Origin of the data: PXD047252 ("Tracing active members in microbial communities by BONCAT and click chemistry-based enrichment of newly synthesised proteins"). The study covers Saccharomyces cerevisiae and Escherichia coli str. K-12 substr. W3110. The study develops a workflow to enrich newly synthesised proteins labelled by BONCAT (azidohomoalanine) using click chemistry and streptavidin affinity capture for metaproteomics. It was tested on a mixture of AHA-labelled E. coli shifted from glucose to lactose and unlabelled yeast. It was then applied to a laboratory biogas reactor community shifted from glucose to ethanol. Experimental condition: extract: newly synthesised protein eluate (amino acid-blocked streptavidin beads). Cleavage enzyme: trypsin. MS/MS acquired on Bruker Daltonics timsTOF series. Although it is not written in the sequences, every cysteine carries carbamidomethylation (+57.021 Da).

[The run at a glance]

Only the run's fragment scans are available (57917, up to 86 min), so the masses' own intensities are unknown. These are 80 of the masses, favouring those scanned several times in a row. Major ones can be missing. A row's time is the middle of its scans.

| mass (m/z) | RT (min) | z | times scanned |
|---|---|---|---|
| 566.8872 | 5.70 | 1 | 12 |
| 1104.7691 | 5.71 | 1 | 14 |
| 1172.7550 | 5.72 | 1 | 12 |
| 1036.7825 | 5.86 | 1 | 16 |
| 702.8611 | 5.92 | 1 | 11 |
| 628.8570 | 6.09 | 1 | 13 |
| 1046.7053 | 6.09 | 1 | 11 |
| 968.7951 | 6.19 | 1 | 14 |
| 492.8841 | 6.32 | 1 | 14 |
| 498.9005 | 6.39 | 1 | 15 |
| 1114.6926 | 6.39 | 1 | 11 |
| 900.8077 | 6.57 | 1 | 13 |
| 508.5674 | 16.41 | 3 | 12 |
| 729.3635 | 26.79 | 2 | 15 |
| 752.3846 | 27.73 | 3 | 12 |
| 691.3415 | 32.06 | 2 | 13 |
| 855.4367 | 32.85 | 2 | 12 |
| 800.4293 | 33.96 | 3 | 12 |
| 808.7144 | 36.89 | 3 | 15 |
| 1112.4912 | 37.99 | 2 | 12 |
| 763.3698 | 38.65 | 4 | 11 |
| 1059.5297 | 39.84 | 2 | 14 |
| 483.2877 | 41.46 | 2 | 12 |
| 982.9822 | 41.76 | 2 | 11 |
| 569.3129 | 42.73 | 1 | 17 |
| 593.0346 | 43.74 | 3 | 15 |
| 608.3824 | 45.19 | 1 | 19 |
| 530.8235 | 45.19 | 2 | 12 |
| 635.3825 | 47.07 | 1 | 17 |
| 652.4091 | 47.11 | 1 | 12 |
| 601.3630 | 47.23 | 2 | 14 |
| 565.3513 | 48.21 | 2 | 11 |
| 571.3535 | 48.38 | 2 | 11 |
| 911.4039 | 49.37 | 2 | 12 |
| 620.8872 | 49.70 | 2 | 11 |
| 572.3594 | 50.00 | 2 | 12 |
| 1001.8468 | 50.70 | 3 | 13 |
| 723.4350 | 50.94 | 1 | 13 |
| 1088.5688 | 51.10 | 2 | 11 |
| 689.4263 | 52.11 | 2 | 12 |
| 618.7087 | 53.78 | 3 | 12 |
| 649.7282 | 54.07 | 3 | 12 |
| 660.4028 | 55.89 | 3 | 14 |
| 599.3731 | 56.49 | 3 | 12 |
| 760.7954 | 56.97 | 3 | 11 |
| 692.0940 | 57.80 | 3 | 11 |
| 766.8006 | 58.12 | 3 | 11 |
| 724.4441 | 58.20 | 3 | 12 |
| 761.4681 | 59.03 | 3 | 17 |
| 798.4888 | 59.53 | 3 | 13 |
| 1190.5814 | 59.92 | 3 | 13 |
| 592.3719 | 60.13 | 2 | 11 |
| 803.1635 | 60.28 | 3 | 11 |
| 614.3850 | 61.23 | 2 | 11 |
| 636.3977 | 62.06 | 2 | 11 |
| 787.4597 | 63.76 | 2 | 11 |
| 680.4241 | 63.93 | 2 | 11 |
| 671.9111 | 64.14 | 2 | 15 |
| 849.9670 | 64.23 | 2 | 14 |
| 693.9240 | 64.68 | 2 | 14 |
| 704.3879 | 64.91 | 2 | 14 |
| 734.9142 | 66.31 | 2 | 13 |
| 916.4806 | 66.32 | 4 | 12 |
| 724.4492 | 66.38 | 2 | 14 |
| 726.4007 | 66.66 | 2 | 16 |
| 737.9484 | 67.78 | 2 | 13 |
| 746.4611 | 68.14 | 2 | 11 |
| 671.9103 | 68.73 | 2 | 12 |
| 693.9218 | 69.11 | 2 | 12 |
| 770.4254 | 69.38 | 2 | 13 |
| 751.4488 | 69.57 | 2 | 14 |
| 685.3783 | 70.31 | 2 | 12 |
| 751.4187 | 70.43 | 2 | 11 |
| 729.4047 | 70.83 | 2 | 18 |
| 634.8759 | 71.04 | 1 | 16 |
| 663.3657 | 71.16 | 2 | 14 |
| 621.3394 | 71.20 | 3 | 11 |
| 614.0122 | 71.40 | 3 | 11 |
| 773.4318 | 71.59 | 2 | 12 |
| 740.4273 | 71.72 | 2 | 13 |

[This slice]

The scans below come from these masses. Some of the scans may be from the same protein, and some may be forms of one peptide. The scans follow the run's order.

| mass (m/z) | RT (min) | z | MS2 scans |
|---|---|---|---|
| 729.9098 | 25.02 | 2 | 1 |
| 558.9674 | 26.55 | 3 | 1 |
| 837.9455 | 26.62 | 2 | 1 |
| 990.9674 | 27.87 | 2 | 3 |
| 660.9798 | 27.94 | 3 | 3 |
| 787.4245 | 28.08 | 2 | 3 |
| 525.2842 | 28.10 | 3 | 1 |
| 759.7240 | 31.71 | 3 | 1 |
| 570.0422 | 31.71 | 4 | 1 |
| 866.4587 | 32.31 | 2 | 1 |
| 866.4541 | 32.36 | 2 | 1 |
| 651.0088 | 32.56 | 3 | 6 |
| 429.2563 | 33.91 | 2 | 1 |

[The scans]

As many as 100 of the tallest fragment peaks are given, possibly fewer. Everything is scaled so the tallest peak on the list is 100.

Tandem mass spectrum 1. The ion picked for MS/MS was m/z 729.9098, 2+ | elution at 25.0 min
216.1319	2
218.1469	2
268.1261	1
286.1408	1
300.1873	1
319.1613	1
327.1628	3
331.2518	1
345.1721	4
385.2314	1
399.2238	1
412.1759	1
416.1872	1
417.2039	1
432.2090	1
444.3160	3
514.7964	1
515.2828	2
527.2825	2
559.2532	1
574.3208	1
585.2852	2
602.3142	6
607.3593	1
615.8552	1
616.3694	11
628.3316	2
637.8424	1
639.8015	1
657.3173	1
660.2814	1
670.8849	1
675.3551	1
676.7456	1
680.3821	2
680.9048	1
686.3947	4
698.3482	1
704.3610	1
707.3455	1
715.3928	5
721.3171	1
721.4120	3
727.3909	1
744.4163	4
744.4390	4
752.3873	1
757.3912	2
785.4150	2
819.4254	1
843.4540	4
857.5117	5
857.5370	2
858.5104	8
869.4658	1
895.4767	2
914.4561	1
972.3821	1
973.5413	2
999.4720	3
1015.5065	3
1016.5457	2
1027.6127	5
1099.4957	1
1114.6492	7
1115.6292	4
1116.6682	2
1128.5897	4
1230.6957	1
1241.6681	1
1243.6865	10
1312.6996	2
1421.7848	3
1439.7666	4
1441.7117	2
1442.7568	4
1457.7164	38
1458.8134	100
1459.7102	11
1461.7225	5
Fragment matches: {"218.1469": "y2+", "444.3160": "y4+", "616.3694": "y6+", "744.4163": "y7+", "857.5117": "y8+", "1027.6127": "y10+", "1114.6492": "y11+", "1243.6865": "y12+", "686.3947": "y13++", "216.1319": "b2+", "345.1721": "b3+", "432.2090": "b4+", "602.3142": "b6+", "715.3928": "b7+", "843.4540": "b8+", "1015.5065": "b10+", "1128.5897": "b11+", "1241.6681": "b12+", "1312.6996": "b13+", "727.3909": "y7-NH3+", "327.1628": "b3-H2O+", "585.2852": "b6-NH3+", "574.3208": "a6+", "721.4120": "p-NH3++", "1458.8134": "p+", "286.1408": "GDL internal", "399.2238": "GDLI internal"}
Putative peptide: SKESGIIQGDLIAK
Est. probability: 99%
Protein: D-galactose/methyl-galactoside binding periplasmic protein MglB (mglB, P0AEE5)

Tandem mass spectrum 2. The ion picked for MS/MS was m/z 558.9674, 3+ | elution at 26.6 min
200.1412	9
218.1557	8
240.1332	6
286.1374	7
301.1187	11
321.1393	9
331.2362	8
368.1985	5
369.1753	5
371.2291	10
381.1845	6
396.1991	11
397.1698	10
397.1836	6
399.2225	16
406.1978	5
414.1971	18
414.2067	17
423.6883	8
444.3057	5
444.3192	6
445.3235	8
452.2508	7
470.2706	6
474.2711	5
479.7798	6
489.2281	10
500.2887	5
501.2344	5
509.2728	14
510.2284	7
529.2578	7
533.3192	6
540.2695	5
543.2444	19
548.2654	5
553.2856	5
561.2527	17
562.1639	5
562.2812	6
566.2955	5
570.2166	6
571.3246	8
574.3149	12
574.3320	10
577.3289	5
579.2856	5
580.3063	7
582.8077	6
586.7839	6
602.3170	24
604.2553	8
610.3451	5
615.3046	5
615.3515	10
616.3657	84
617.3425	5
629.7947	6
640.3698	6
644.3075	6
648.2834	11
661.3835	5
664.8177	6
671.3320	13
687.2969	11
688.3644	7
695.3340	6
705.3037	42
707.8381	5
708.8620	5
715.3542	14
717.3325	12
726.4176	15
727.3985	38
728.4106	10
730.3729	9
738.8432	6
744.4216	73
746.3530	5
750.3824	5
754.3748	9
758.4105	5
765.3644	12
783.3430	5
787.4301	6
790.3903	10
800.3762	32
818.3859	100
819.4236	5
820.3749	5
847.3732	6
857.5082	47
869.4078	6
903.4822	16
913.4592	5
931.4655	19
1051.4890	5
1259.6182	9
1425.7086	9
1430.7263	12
Against scan 1, this peptide measures about 216.08 Da heavier. The peaks in common include that scan's y4+, y6+, y7+ and y8+. Shifted by that mass: scan 1's b3+ to 561.2527 (b5+ here), b4+ to 648.2834 (b6+ here), b6+ to 818.3859 (b8+ here), b7+ to 931.4655 (b9+ here).
Fragment matches: {"331.2362": "y3+", "444.3192": "y4+", "616.3657": "y6+", "744.4216": "y7+", "857.5082": "y8+", "787.4301": "y15++", "561.2527": "b5+", "648.2834": "b6+", "705.3037": "b7+", "818.3859": "b8+", "931.4655": "b9+", "200.1412": "y2-H2O+", "726.4176": "y7-H2O+", "727.3985": "y7-NH3+", "414.1971": "b4-H2O+", "543.2444": "b5-H2O+", "687.2969": "b7-H2O+", "800.3762": "b8-H2O+", "913.4592": "b9-H2O+", "790.3903": "a8+", "903.4822": "a9+", "553.2856": "p-NH3+++", "286.1374": "GDL internal", "371.2291": "SGII internal", "399.2225": "GDLI internal"}
Putative peptide: TDSKESGIIQGDLIAK
Est. probability: 99%
Protein: D-galactose/methyl-galactoside binding periplasmic protein MglB (mglB, P0AEE5)

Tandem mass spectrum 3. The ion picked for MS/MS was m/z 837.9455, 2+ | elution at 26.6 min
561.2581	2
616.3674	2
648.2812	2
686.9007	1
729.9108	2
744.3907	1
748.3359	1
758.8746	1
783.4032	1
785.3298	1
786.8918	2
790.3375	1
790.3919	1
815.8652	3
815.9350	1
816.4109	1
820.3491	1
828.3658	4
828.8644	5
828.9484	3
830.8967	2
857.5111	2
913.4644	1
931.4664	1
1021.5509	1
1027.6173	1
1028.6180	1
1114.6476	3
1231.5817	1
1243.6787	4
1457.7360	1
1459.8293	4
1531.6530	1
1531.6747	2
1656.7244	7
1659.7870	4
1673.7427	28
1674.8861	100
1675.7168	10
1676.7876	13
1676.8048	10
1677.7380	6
The same neutral mass as scan 2, in a different charge state and at about the same time. Shared peaks include scan 2's b5+, b6+, b9+, y6+ and y8+.
Fragment matches: {"616.3674": "y6+", "857.5111": "y8+", "1027.6173": "y10+", "1114.6476": "y11+", "1243.6787": "y12+", "729.9108": "y14++", "561.2581": "b5+", "648.2812": "b6+", "931.4664": "b9+", "1231.5817": "b12+", "1457.7360": "b14+", "913.4644": "b9-H2O+", "828.9484": "p-H2O++", "1674.8861": "p+", "1028.6180": "y10+ isotope"}
Putative peptide: TDSKESGIIQGDLIAK
Est. probability: 90%
Protein: D-galactose/methyl-galactoside binding periplasmic protein MglB (mglB, P0AEE5)

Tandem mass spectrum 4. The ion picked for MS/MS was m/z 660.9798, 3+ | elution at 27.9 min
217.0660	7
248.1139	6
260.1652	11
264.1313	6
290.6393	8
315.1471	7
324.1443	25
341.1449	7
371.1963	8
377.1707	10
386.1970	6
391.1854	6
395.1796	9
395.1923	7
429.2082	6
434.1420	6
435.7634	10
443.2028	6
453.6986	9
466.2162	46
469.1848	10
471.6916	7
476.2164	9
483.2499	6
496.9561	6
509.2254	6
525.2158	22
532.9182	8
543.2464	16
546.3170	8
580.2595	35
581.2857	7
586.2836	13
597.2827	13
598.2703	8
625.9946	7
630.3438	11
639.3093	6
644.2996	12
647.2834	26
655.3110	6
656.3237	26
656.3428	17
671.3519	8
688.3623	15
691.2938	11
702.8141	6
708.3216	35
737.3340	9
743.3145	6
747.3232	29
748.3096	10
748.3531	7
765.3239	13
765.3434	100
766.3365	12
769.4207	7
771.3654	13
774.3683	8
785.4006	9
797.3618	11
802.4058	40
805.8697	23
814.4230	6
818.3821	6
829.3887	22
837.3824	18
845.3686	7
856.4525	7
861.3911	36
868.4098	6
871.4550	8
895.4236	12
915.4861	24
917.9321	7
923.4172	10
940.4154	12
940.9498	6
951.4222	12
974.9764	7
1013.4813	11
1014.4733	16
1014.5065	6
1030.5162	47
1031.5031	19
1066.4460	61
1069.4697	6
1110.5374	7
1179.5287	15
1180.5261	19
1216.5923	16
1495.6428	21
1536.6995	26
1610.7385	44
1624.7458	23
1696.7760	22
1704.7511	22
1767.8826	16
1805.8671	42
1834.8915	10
Fragment matches: {"688.3623": "y6+", "802.4058": "y7+", "915.4861": "y8+", "1030.5162": "y9+", "1216.5923": "y10+", "829.3887": "y15++", "324.1443": "b2+", "395.1796": "b3+", "466.2162": "b4+", "580.2595": "b5+", "290.6393": "b5++", "708.3216": "b6+", "765.3434": "b7+", "951.4222": "b8+", "476.2164": "b8++", "1066.4460": "b9+", "1179.5287": "b10+", "647.2834": "b11++", "1536.6995": "b13+", "797.3618": "b14++", "861.3911": "b15++", "917.9321": "b16++", "371.1963": "y3-NH3+", "543.2464": "y5-NH3+", "1013.4813": "y9-NH3+", "377.1707": "b3-H2O+", "691.2938": "b6-NH3+", "747.3232": "b7-H2O+", "748.3096": "b7-NH3+", "525.2158": "b9-NH3++", "702.8141": "b12-NH3++", "1704.7511": "b15-NH3+", "655.3110": "p-NH3+++", "429.2082": "KDGQ internal", "443.2028": "WAAN internal", "1180.5261": "b10+ isotope"}
Putative peptide: HWAANQGWDLNKDGQIQ
Est. probability: 99%
Protein: D-galactose/methyl-galactoside binding periplasmic protein MglB (mglB, P0AEE5)

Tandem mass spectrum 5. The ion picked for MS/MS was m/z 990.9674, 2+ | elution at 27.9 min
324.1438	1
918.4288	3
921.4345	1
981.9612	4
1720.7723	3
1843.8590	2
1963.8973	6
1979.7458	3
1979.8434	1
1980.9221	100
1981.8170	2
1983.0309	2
Fragment matches: {"1843.8590": "y16+", "324.1438": "b2+", "981.9612": "p-H2O++", "1980.9221": "p+"}
Putative peptide: HWAANQGWDLNKDGQIQ
Est. probability: 60%
Protein: D-galactose/methyl-galactoside binding periplasmic protein MglB (mglB, P0AEE5), if the peptide is right

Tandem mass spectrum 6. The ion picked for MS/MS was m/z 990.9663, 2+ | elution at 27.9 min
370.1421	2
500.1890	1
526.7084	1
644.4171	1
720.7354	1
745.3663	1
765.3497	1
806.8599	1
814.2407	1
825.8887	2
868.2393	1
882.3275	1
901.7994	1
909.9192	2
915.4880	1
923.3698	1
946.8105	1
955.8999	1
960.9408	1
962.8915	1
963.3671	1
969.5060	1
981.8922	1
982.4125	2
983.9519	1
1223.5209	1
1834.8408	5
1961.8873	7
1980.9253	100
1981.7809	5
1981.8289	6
Fragment matches: {"915.4880": "y8+", "765.3497": "b7+", "1834.8408": "b16+", "1980.9253": "p+"}
Putative peptide: HWAANQGWDLNKDGQIQ
Est. probability: 60%
Protein: D-galactose/methyl-galactoside binding periplasmic protein MglB (mglB, P0AEE5), if the peptide is right

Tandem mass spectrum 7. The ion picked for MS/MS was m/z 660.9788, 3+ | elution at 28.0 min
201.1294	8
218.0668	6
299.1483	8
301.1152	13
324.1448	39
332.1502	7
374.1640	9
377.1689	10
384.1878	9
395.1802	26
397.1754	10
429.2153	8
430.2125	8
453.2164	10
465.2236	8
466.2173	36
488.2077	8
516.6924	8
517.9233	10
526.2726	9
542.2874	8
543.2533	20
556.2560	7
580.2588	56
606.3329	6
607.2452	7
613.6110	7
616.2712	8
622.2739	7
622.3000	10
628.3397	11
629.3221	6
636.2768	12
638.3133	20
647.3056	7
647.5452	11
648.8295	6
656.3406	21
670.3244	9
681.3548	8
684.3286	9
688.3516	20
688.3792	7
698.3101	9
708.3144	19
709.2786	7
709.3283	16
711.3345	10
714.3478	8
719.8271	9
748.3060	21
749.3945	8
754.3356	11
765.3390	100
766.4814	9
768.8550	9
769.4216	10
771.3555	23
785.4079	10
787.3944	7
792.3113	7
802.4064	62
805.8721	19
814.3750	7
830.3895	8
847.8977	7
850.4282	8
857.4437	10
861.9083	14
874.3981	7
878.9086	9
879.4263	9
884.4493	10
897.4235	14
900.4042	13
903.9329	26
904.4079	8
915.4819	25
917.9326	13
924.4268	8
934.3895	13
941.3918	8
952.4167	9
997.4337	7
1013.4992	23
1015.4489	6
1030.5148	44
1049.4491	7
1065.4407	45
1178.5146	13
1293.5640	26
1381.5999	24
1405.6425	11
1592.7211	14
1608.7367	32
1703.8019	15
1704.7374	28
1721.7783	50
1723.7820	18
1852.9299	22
Same precursor as scan 4 and at about the same time. Shared peaks include that scan's b5+, b6+, b7+, b16++, y6+, y7+, y8+ and y9+.
Fragment matches: {"688.3516": "y6+", "802.4064": "y7+", "915.4819": "y8+", "1030.5148": "y9+", "324.1448": "b2+", "395.1802": "b3+", "466.2173": "b4+", "580.2588": "b5+", "708.3144": "b6+", "765.3390": "b7+", "1293.5640": "b11+", "711.3345": "b12++", "768.8550": "b13++", "1721.7783": "b15+", "917.9326": "b16++", "1013.4992": "y9-NH3+", "377.1689": "b3-H2O+", "748.3060": "b7-NH3+", "374.1640": "b7-H2O++", "934.3895": "b8-NH3+", "1704.7374": "b15-NH3+", "301.1152": "DGQ internal"}
Putative peptide: HWAANQGWDLNKDGQIQ
Est. probability: 99%
Protein: D-galactose/methyl-galactoside binding periplasmic protein MglB (mglB, P0AEE5)

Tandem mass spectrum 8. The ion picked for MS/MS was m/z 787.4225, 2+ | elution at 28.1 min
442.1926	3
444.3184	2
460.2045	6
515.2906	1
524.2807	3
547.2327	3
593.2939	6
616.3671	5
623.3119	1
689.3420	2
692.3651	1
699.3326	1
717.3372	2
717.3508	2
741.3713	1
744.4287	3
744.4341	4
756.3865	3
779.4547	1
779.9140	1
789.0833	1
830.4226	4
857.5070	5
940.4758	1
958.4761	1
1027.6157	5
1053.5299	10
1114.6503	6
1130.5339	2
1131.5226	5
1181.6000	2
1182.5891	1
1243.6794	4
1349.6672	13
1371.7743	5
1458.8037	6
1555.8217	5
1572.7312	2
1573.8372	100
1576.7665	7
Relative to scan 3, this peptide measures about 101.05 Da lighter. Recurring here: scan 3's y6+, y8+, y10+, y11+ and y12+. Shifted by that mass: scan 3's b5+ to 460.2045 (b4+ here), b6+ to 547.2327 (b5+ here), b9+ to 830.4226 (b8+ here), b12+ to 1130.5339 (b11+ here).
Fragment matches: {"444.3184": "y4+", "616.3671": "y6+", "744.4287": "y7+", "857.5070": "y8+", "1027.6157": "y10+", "1114.6503": "y11+", "1243.6794": "y12+", "1371.7743": "y13+", "1458.8037": "y14+", "460.2045": "b4+", "547.2327": "b5+", "717.3372": "b7+", "830.4226": "b8+", "958.4761": "b9+", "1130.5339": "b11+", "442.1926": "b4-H2O+", "699.3326": "b7-H2O+", "940.4758": "b9-H2O+", "689.3420": "a7+", "1573.8372": "p+"}
Putative peptide: DSKESGIIQGDLIAK
Est. probability: 99%
Protein: D-galactose/methyl-galactoside binding periplasmic protein MglB (mglB, P0AEE5)

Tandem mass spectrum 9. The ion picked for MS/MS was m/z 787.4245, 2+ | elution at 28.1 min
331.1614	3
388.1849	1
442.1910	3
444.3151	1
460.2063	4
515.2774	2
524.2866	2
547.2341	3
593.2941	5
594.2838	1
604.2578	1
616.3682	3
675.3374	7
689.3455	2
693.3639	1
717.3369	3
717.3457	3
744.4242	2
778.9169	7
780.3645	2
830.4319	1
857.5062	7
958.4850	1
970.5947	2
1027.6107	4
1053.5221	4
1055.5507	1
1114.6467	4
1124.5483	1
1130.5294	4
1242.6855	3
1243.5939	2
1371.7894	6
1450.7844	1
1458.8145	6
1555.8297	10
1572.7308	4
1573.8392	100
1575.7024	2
The same precursor as scan 8 and at about the same time. The peaks in common include that scan's y4+, y6+, y7+, y8+, y10+, y11+, y13+ and y14+.
Fragment matches: {"444.3151": "y4+", "616.3682": "y6+", "744.4242": "y7+", "857.5062": "y8+", "970.5947": "y9+", "1027.6107": "y10+", "1114.6467": "y11+", "1371.7894": "y13+", "1458.8145": "y14+", "331.1614": "b3+", "460.2063": "b4+", "547.2341": "b5+", "604.2578": "b6+", "717.3457": "b7+", "830.4319": "b8+", "958.4850": "b9+", "1130.5294": "b11+", "1243.5939": "b12+", "442.1910": "b4-H2O+", "689.3455": "a7+", "778.9169": "p-NH3++", "1573.8392": "p+"}
Putative peptide: DSKESGIIQGDLIAK
Est. probability: 99%
Protein: D-galactose/methyl-galactoside binding periplasmic protein MglB (mglB, P0AEE5)

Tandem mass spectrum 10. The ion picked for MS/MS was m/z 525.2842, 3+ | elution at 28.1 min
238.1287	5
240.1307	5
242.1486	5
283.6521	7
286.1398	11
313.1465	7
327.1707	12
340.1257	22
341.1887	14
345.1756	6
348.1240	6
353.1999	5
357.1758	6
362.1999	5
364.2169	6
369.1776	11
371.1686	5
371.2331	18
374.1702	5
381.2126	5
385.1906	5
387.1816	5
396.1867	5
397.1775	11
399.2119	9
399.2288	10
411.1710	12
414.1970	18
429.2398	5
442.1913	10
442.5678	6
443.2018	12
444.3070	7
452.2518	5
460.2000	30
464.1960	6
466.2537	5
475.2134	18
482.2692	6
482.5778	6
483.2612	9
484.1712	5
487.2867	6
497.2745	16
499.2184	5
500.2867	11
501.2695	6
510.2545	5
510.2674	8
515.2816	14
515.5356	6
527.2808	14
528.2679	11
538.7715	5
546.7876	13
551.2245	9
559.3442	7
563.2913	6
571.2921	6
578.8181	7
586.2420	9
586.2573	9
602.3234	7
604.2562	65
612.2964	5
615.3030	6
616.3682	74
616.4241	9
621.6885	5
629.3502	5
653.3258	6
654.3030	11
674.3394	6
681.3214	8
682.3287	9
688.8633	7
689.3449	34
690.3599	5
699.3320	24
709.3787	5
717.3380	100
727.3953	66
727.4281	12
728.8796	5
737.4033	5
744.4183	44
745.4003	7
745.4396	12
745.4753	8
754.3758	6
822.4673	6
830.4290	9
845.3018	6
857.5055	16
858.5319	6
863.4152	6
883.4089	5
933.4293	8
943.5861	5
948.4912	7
The same neutral mass as scan 8, in a different charge state and at about the same time. The peaks in common include that scan's b4+, b7+, b8+, y6+, y7+ and y8+.
Fragment matches: {"559.3442": "y5+", "616.3682": "y6+", "744.4183": "y7+", "857.5055": "y8+", "460.2000": "b4+", "604.2562": "b6+", "717.3380": "b7+", "830.4290": "b8+", "727.3953": "y7-NH3+", "313.1465": "b3-H2O+", "442.1913": "b4-H2O+", "586.2420": "b6-H2O+", "699.3320": "b7-H2O+", "689.3449": "a7+", "286.1398": "GDL internal", "345.1756": "SKE internal", "414.1970": "IQGD internal"}
Putative peptide: DSKESGIIQGDLIAK
Est. probability: 90%
Protein: D-galactose/methyl-galactoside binding periplasmic protein MglB (mglB, P0AEE5)

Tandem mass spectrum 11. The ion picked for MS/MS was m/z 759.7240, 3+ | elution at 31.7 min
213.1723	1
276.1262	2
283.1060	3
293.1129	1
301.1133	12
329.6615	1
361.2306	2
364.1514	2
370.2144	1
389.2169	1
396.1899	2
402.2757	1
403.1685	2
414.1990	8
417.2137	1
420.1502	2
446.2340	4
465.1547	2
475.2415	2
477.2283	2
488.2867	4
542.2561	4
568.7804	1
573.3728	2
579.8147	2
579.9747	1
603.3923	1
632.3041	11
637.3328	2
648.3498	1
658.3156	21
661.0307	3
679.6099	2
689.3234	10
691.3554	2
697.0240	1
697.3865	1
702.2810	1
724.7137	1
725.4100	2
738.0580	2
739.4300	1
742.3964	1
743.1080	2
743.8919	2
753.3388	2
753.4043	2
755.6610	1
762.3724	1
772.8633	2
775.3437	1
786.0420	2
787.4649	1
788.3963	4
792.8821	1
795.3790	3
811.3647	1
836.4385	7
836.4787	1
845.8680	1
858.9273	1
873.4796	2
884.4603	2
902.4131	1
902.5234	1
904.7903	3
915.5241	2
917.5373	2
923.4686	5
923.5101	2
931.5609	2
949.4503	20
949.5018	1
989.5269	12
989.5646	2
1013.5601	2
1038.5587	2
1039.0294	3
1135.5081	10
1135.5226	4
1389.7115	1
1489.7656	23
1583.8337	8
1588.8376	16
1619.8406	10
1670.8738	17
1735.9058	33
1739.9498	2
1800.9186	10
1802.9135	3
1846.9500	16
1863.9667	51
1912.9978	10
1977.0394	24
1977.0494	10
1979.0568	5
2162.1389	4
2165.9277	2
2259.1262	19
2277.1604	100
Fragment matches: {"446.2340": "y4+", "658.3156": "y6+", "329.6615": "y6++", "795.3790": "y7+", "949.4503": "y9+", "1135.5081": "y11+", "632.3041": "y12++", "1489.7656": "y14+", "1588.8376": "y15+", "1735.9058": "y16+", "1863.9667": "y17+", "1977.0494": "y18+", "2162.1389": "y20+", "301.1133": "b3+", "414.1990": "b4+", "542.2561": "b5+", "689.3234": "b6+", "788.3963": "b7+", "1619.8406": "b15+", "1846.9500": "y17-NH3+", "923.4686": "y17-H2O++", "283.1060": "b3-H2O+", "396.1899": "b4-H2O+", "884.4603": "b8-NH3+", "2277.1604": "p+", "389.2169": "IQF internal", "488.2867": "IQFV internal"}
Putative peptide: DGQIQFVLLKGEPGHPDAEAR
Est. probability: 99%
Protein: D-galactose/methyl-galactoside binding periplasmic protein MglB (mglB, P0AEE5)
Another precursor seems to contribute: AEYLESPTIDEREQEVLVR, 3+, precursor 759.38. Ions: b3+ 364.1514, y13+ 1583.8337, y14+ 1670.8738, y16+ 1912.9978

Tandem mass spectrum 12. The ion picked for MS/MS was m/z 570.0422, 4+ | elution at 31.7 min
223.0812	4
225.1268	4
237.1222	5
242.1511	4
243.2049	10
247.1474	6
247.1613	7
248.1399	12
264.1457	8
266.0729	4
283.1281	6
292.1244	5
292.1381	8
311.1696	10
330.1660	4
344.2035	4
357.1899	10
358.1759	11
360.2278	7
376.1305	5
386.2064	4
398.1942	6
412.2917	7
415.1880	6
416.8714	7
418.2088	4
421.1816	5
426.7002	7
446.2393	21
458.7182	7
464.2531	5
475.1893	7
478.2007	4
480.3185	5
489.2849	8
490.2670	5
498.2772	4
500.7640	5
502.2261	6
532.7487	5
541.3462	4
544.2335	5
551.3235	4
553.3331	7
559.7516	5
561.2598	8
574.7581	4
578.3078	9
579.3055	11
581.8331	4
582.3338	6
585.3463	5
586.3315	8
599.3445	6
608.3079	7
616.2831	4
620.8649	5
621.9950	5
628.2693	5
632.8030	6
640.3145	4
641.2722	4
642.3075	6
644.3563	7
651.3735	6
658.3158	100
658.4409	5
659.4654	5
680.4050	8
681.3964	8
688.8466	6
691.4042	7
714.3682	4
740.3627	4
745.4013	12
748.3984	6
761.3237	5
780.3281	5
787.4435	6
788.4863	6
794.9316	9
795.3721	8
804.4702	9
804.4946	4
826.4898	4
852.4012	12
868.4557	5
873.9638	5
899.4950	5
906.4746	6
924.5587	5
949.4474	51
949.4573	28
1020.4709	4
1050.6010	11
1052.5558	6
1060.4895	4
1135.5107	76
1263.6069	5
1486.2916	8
The same neutral mass as scan 11, at another charge and at about the same time. The peaks in common include scan 11's y4+, y6+, y7+, y9+ and y11+.
Fragment matches: {"446.2393": "y4+", "561.2598": "y5+", "658.3158": "y6+", "795.3721": "y7+", "398.1942": "y7++", "852.4012": "y8+", "426.7002": "y8++", "949.4474": "y9+", "1135.5107": "y11+", "1263.6069": "y12+", "688.8466": "y13++", "745.4013": "y14++", "794.9316": "y15++", "868.4557": "y16++", "579.3055": "y16+++", "621.9950": "y17+++", "357.1899": "y3-H2O+", "358.1759": "y3-NH3+", "544.2335": "y5-NH3+", "640.3145": "y6-H2O+", "1060.4895": "y10-H2O+", "559.7516": "y11-NH3++", "242.1511": "QI internal", "292.1381": "PGH internal", "360.2278": "FVL internal", "412.2917": "LLKG internal", "421.1816": "EPGH internal"}
Putative peptide: DGQIQFVLLKGEPGHPDAEAR
Est. probability: 99%
Protein: D-galactose/methyl-galactoside binding periplasmic protein MglB (mglB, P0AEE5)

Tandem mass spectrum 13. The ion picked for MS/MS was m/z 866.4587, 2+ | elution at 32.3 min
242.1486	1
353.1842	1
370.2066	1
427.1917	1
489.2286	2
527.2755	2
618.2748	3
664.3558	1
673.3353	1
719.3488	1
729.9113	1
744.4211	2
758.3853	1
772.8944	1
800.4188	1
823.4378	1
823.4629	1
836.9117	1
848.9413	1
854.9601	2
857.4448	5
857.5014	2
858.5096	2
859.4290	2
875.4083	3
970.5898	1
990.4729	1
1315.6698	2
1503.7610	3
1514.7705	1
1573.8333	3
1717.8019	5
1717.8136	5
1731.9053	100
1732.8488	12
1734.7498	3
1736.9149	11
Against scan 2, this peptide measures about 57.02 Da heavier. The peaks in common include that scan's y7+ and y8+. Moved by the same mass: scan 2's b5+ to 618.2748 (b6+ here), b8+ to 875.4083 (b9+ here).
Fragment matches: {"744.4211": "y7+", "857.5014": "y8+", "970.5898": "y9+", "729.9113": "y14++", "1573.8333": "y15+", "489.2286": "b5+", "618.2748": "b6+", "875.4083": "b9+", "1514.7705": "b15+", "857.4448": "p-H2O++", "1731.9053": "p+"}
Putative peptide: GTDSKESGIIQGDLIAK
Est. probability: 90%
Protein: D-galactose/methyl-galactoside binding periplasmic protein MglB (mglB, P0AEE5)

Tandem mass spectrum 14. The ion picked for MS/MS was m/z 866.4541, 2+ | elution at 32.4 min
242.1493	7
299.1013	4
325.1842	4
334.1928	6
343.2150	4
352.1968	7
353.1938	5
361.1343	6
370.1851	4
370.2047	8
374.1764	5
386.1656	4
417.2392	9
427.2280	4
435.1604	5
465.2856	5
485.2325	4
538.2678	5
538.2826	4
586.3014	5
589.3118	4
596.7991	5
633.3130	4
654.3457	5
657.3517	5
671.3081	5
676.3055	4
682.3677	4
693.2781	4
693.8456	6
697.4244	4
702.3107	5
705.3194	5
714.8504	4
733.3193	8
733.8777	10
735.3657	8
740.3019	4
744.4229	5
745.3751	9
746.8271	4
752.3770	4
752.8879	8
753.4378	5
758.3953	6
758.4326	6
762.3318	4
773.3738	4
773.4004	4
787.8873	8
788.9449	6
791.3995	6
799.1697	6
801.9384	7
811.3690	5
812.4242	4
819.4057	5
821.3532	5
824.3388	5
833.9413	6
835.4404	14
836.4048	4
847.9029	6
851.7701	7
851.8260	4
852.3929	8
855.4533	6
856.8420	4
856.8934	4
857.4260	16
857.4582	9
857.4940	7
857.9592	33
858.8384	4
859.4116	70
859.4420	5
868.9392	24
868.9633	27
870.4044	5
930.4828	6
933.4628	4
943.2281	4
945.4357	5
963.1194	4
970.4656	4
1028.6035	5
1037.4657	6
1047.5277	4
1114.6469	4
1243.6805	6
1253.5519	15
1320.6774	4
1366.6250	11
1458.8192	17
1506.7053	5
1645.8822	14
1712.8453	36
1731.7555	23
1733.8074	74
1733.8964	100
Fragment matches: {"744.4229": "y7+", "857.4940": "y8+", "1114.6469": "y11+", "1243.6805": "y12+", "1458.8192": "y14+", "361.1343": "b4+", "762.3318": "b8+", "970.4656": "b10-H2O+", "857.4582": "p-H2O++", "857.9592": "p-NH3++"}
Putative peptide: GTDSKESGIIQGDLIAK
Est. probability: 40%
Protein: D-galactose/methyl-galactoside binding periplasmic protein MglB (mglB, P0AEE5), if the peptide is right

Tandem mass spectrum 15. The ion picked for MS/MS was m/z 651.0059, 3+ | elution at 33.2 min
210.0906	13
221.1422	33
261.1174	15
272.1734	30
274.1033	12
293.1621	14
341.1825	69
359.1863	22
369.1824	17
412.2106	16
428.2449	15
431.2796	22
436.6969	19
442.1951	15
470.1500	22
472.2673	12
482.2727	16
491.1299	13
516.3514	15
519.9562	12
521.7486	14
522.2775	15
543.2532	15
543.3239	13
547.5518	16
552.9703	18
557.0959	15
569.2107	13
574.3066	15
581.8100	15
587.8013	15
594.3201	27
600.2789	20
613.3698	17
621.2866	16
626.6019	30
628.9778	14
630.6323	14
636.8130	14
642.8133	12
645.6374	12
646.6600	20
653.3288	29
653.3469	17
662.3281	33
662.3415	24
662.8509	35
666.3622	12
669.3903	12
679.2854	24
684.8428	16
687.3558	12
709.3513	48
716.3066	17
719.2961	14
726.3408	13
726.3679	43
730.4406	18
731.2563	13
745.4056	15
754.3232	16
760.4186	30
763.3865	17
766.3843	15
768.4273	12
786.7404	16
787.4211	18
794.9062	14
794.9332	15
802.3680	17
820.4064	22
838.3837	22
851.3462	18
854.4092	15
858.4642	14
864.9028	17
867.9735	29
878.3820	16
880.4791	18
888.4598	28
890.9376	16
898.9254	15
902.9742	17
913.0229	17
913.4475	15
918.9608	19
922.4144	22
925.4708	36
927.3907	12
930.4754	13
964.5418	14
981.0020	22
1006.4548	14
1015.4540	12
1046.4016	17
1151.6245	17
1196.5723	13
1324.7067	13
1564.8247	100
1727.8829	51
Fragment matches: {"261.1174": "y2+", "726.3408": "y6+", "925.4708": "y8+", "1151.6245": "y10+", "662.3415": "y12++", "726.3679": "y13++", "1564.8247": "y14+", "867.9735": "y16++", "274.1033": "b3+", "913.4475": "b9+", "902.9742": "b17++", "653.3469": "y12-H2O++", "369.1824": "b4-H2O+", "766.3843": "b14-NH3++"}
Putative peptide: ESGIIQGDLIAKHWAANQ
Est. probability: 99%
Protein: D-galactose/methyl-galactoside binding periplasmic protein MglB (mglB, P0AEE5)

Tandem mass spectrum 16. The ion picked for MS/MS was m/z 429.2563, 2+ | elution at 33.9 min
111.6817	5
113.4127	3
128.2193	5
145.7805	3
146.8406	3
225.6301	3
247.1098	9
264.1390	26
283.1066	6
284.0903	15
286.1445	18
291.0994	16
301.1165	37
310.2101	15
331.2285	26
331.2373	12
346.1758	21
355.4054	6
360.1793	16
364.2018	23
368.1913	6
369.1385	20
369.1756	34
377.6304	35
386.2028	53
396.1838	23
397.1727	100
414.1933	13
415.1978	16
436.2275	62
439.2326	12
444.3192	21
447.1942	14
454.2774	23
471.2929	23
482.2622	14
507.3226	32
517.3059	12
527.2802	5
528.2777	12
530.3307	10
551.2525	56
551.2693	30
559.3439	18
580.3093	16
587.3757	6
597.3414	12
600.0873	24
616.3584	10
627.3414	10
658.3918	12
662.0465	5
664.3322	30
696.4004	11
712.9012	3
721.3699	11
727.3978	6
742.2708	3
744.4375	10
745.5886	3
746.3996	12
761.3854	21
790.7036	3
Against scan 1, this peptide measures about 601.31 Da lighter. Recurring here: that scan's y4+ and y6+. Shifted by that mass: scan 1's b10+ to 414.1933 (b4+ here), b11+ to 527.2802 (b5+ here).
Fragment matches: {"331.2373": "y3+", "444.3192": "y4+", "559.3439": "y5+", "616.3584": "y6+", "744.4375": "y7+", "414.1933": "b4+", "527.2802": "b5+", "727.3978": "y7-NH3+", "364.2018": "y7-NH3++", "396.1838": "b4-H2O+", "397.1727": "b4-NH3+", "386.2028": "a4+"}
Putative peptide: IQGDLIAK
Est. probability: 95%
Protein: D-galactose/methyl-galactoside binding periplasmic protein MglB (mglB, P0AEE5)

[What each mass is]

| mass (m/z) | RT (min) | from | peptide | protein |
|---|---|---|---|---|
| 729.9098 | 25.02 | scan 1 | SKESGIIQGDLIAK | mglB |
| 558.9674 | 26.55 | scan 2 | TDSKESGIIQGDLIAK | mglB |
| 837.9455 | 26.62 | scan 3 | TDSKESGIIQGDLIAK | mglB |
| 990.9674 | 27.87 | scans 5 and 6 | HWAANQGWDLNKDGQIQ (uncertain) | mglB, if the peptide is right |
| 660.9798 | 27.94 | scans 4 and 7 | HWAANQGWDLNKDGQIQ | mglB |
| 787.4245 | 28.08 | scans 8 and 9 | DSKESGIIQGDLIAK | mglB |
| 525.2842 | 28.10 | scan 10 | DSKESGIIQGDLIAK | mglB |
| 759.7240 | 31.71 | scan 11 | DGQIQFVLLKGEPGHPDAEAR | mglB |
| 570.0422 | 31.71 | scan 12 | DGQIQFVLLKGEPGHPDAEAR | mglB |
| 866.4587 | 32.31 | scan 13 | GTDSKESGIIQGDLIAK | mglB |
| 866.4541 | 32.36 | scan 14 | GTDSKESGIIQGDLIAK (only a guess) | mglB, if the peptide is right |
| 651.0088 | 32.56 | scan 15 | ESGIIQGDLIAKHWAANQ | mglB |
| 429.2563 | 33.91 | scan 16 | IQGDLIAK | mglB |

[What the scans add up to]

- Scans 1, 2, 3, 4, 7, 8, 9, 10, 11, 12, 13, 15 and 16: 8 peptides of D-galactose/methyl-galactoside binding periplasmic protein MglB (mglB, P0AEE5). These scans cover residues 132-181 of its 332 residues. Scans 5, 6 and 14 may belong here too.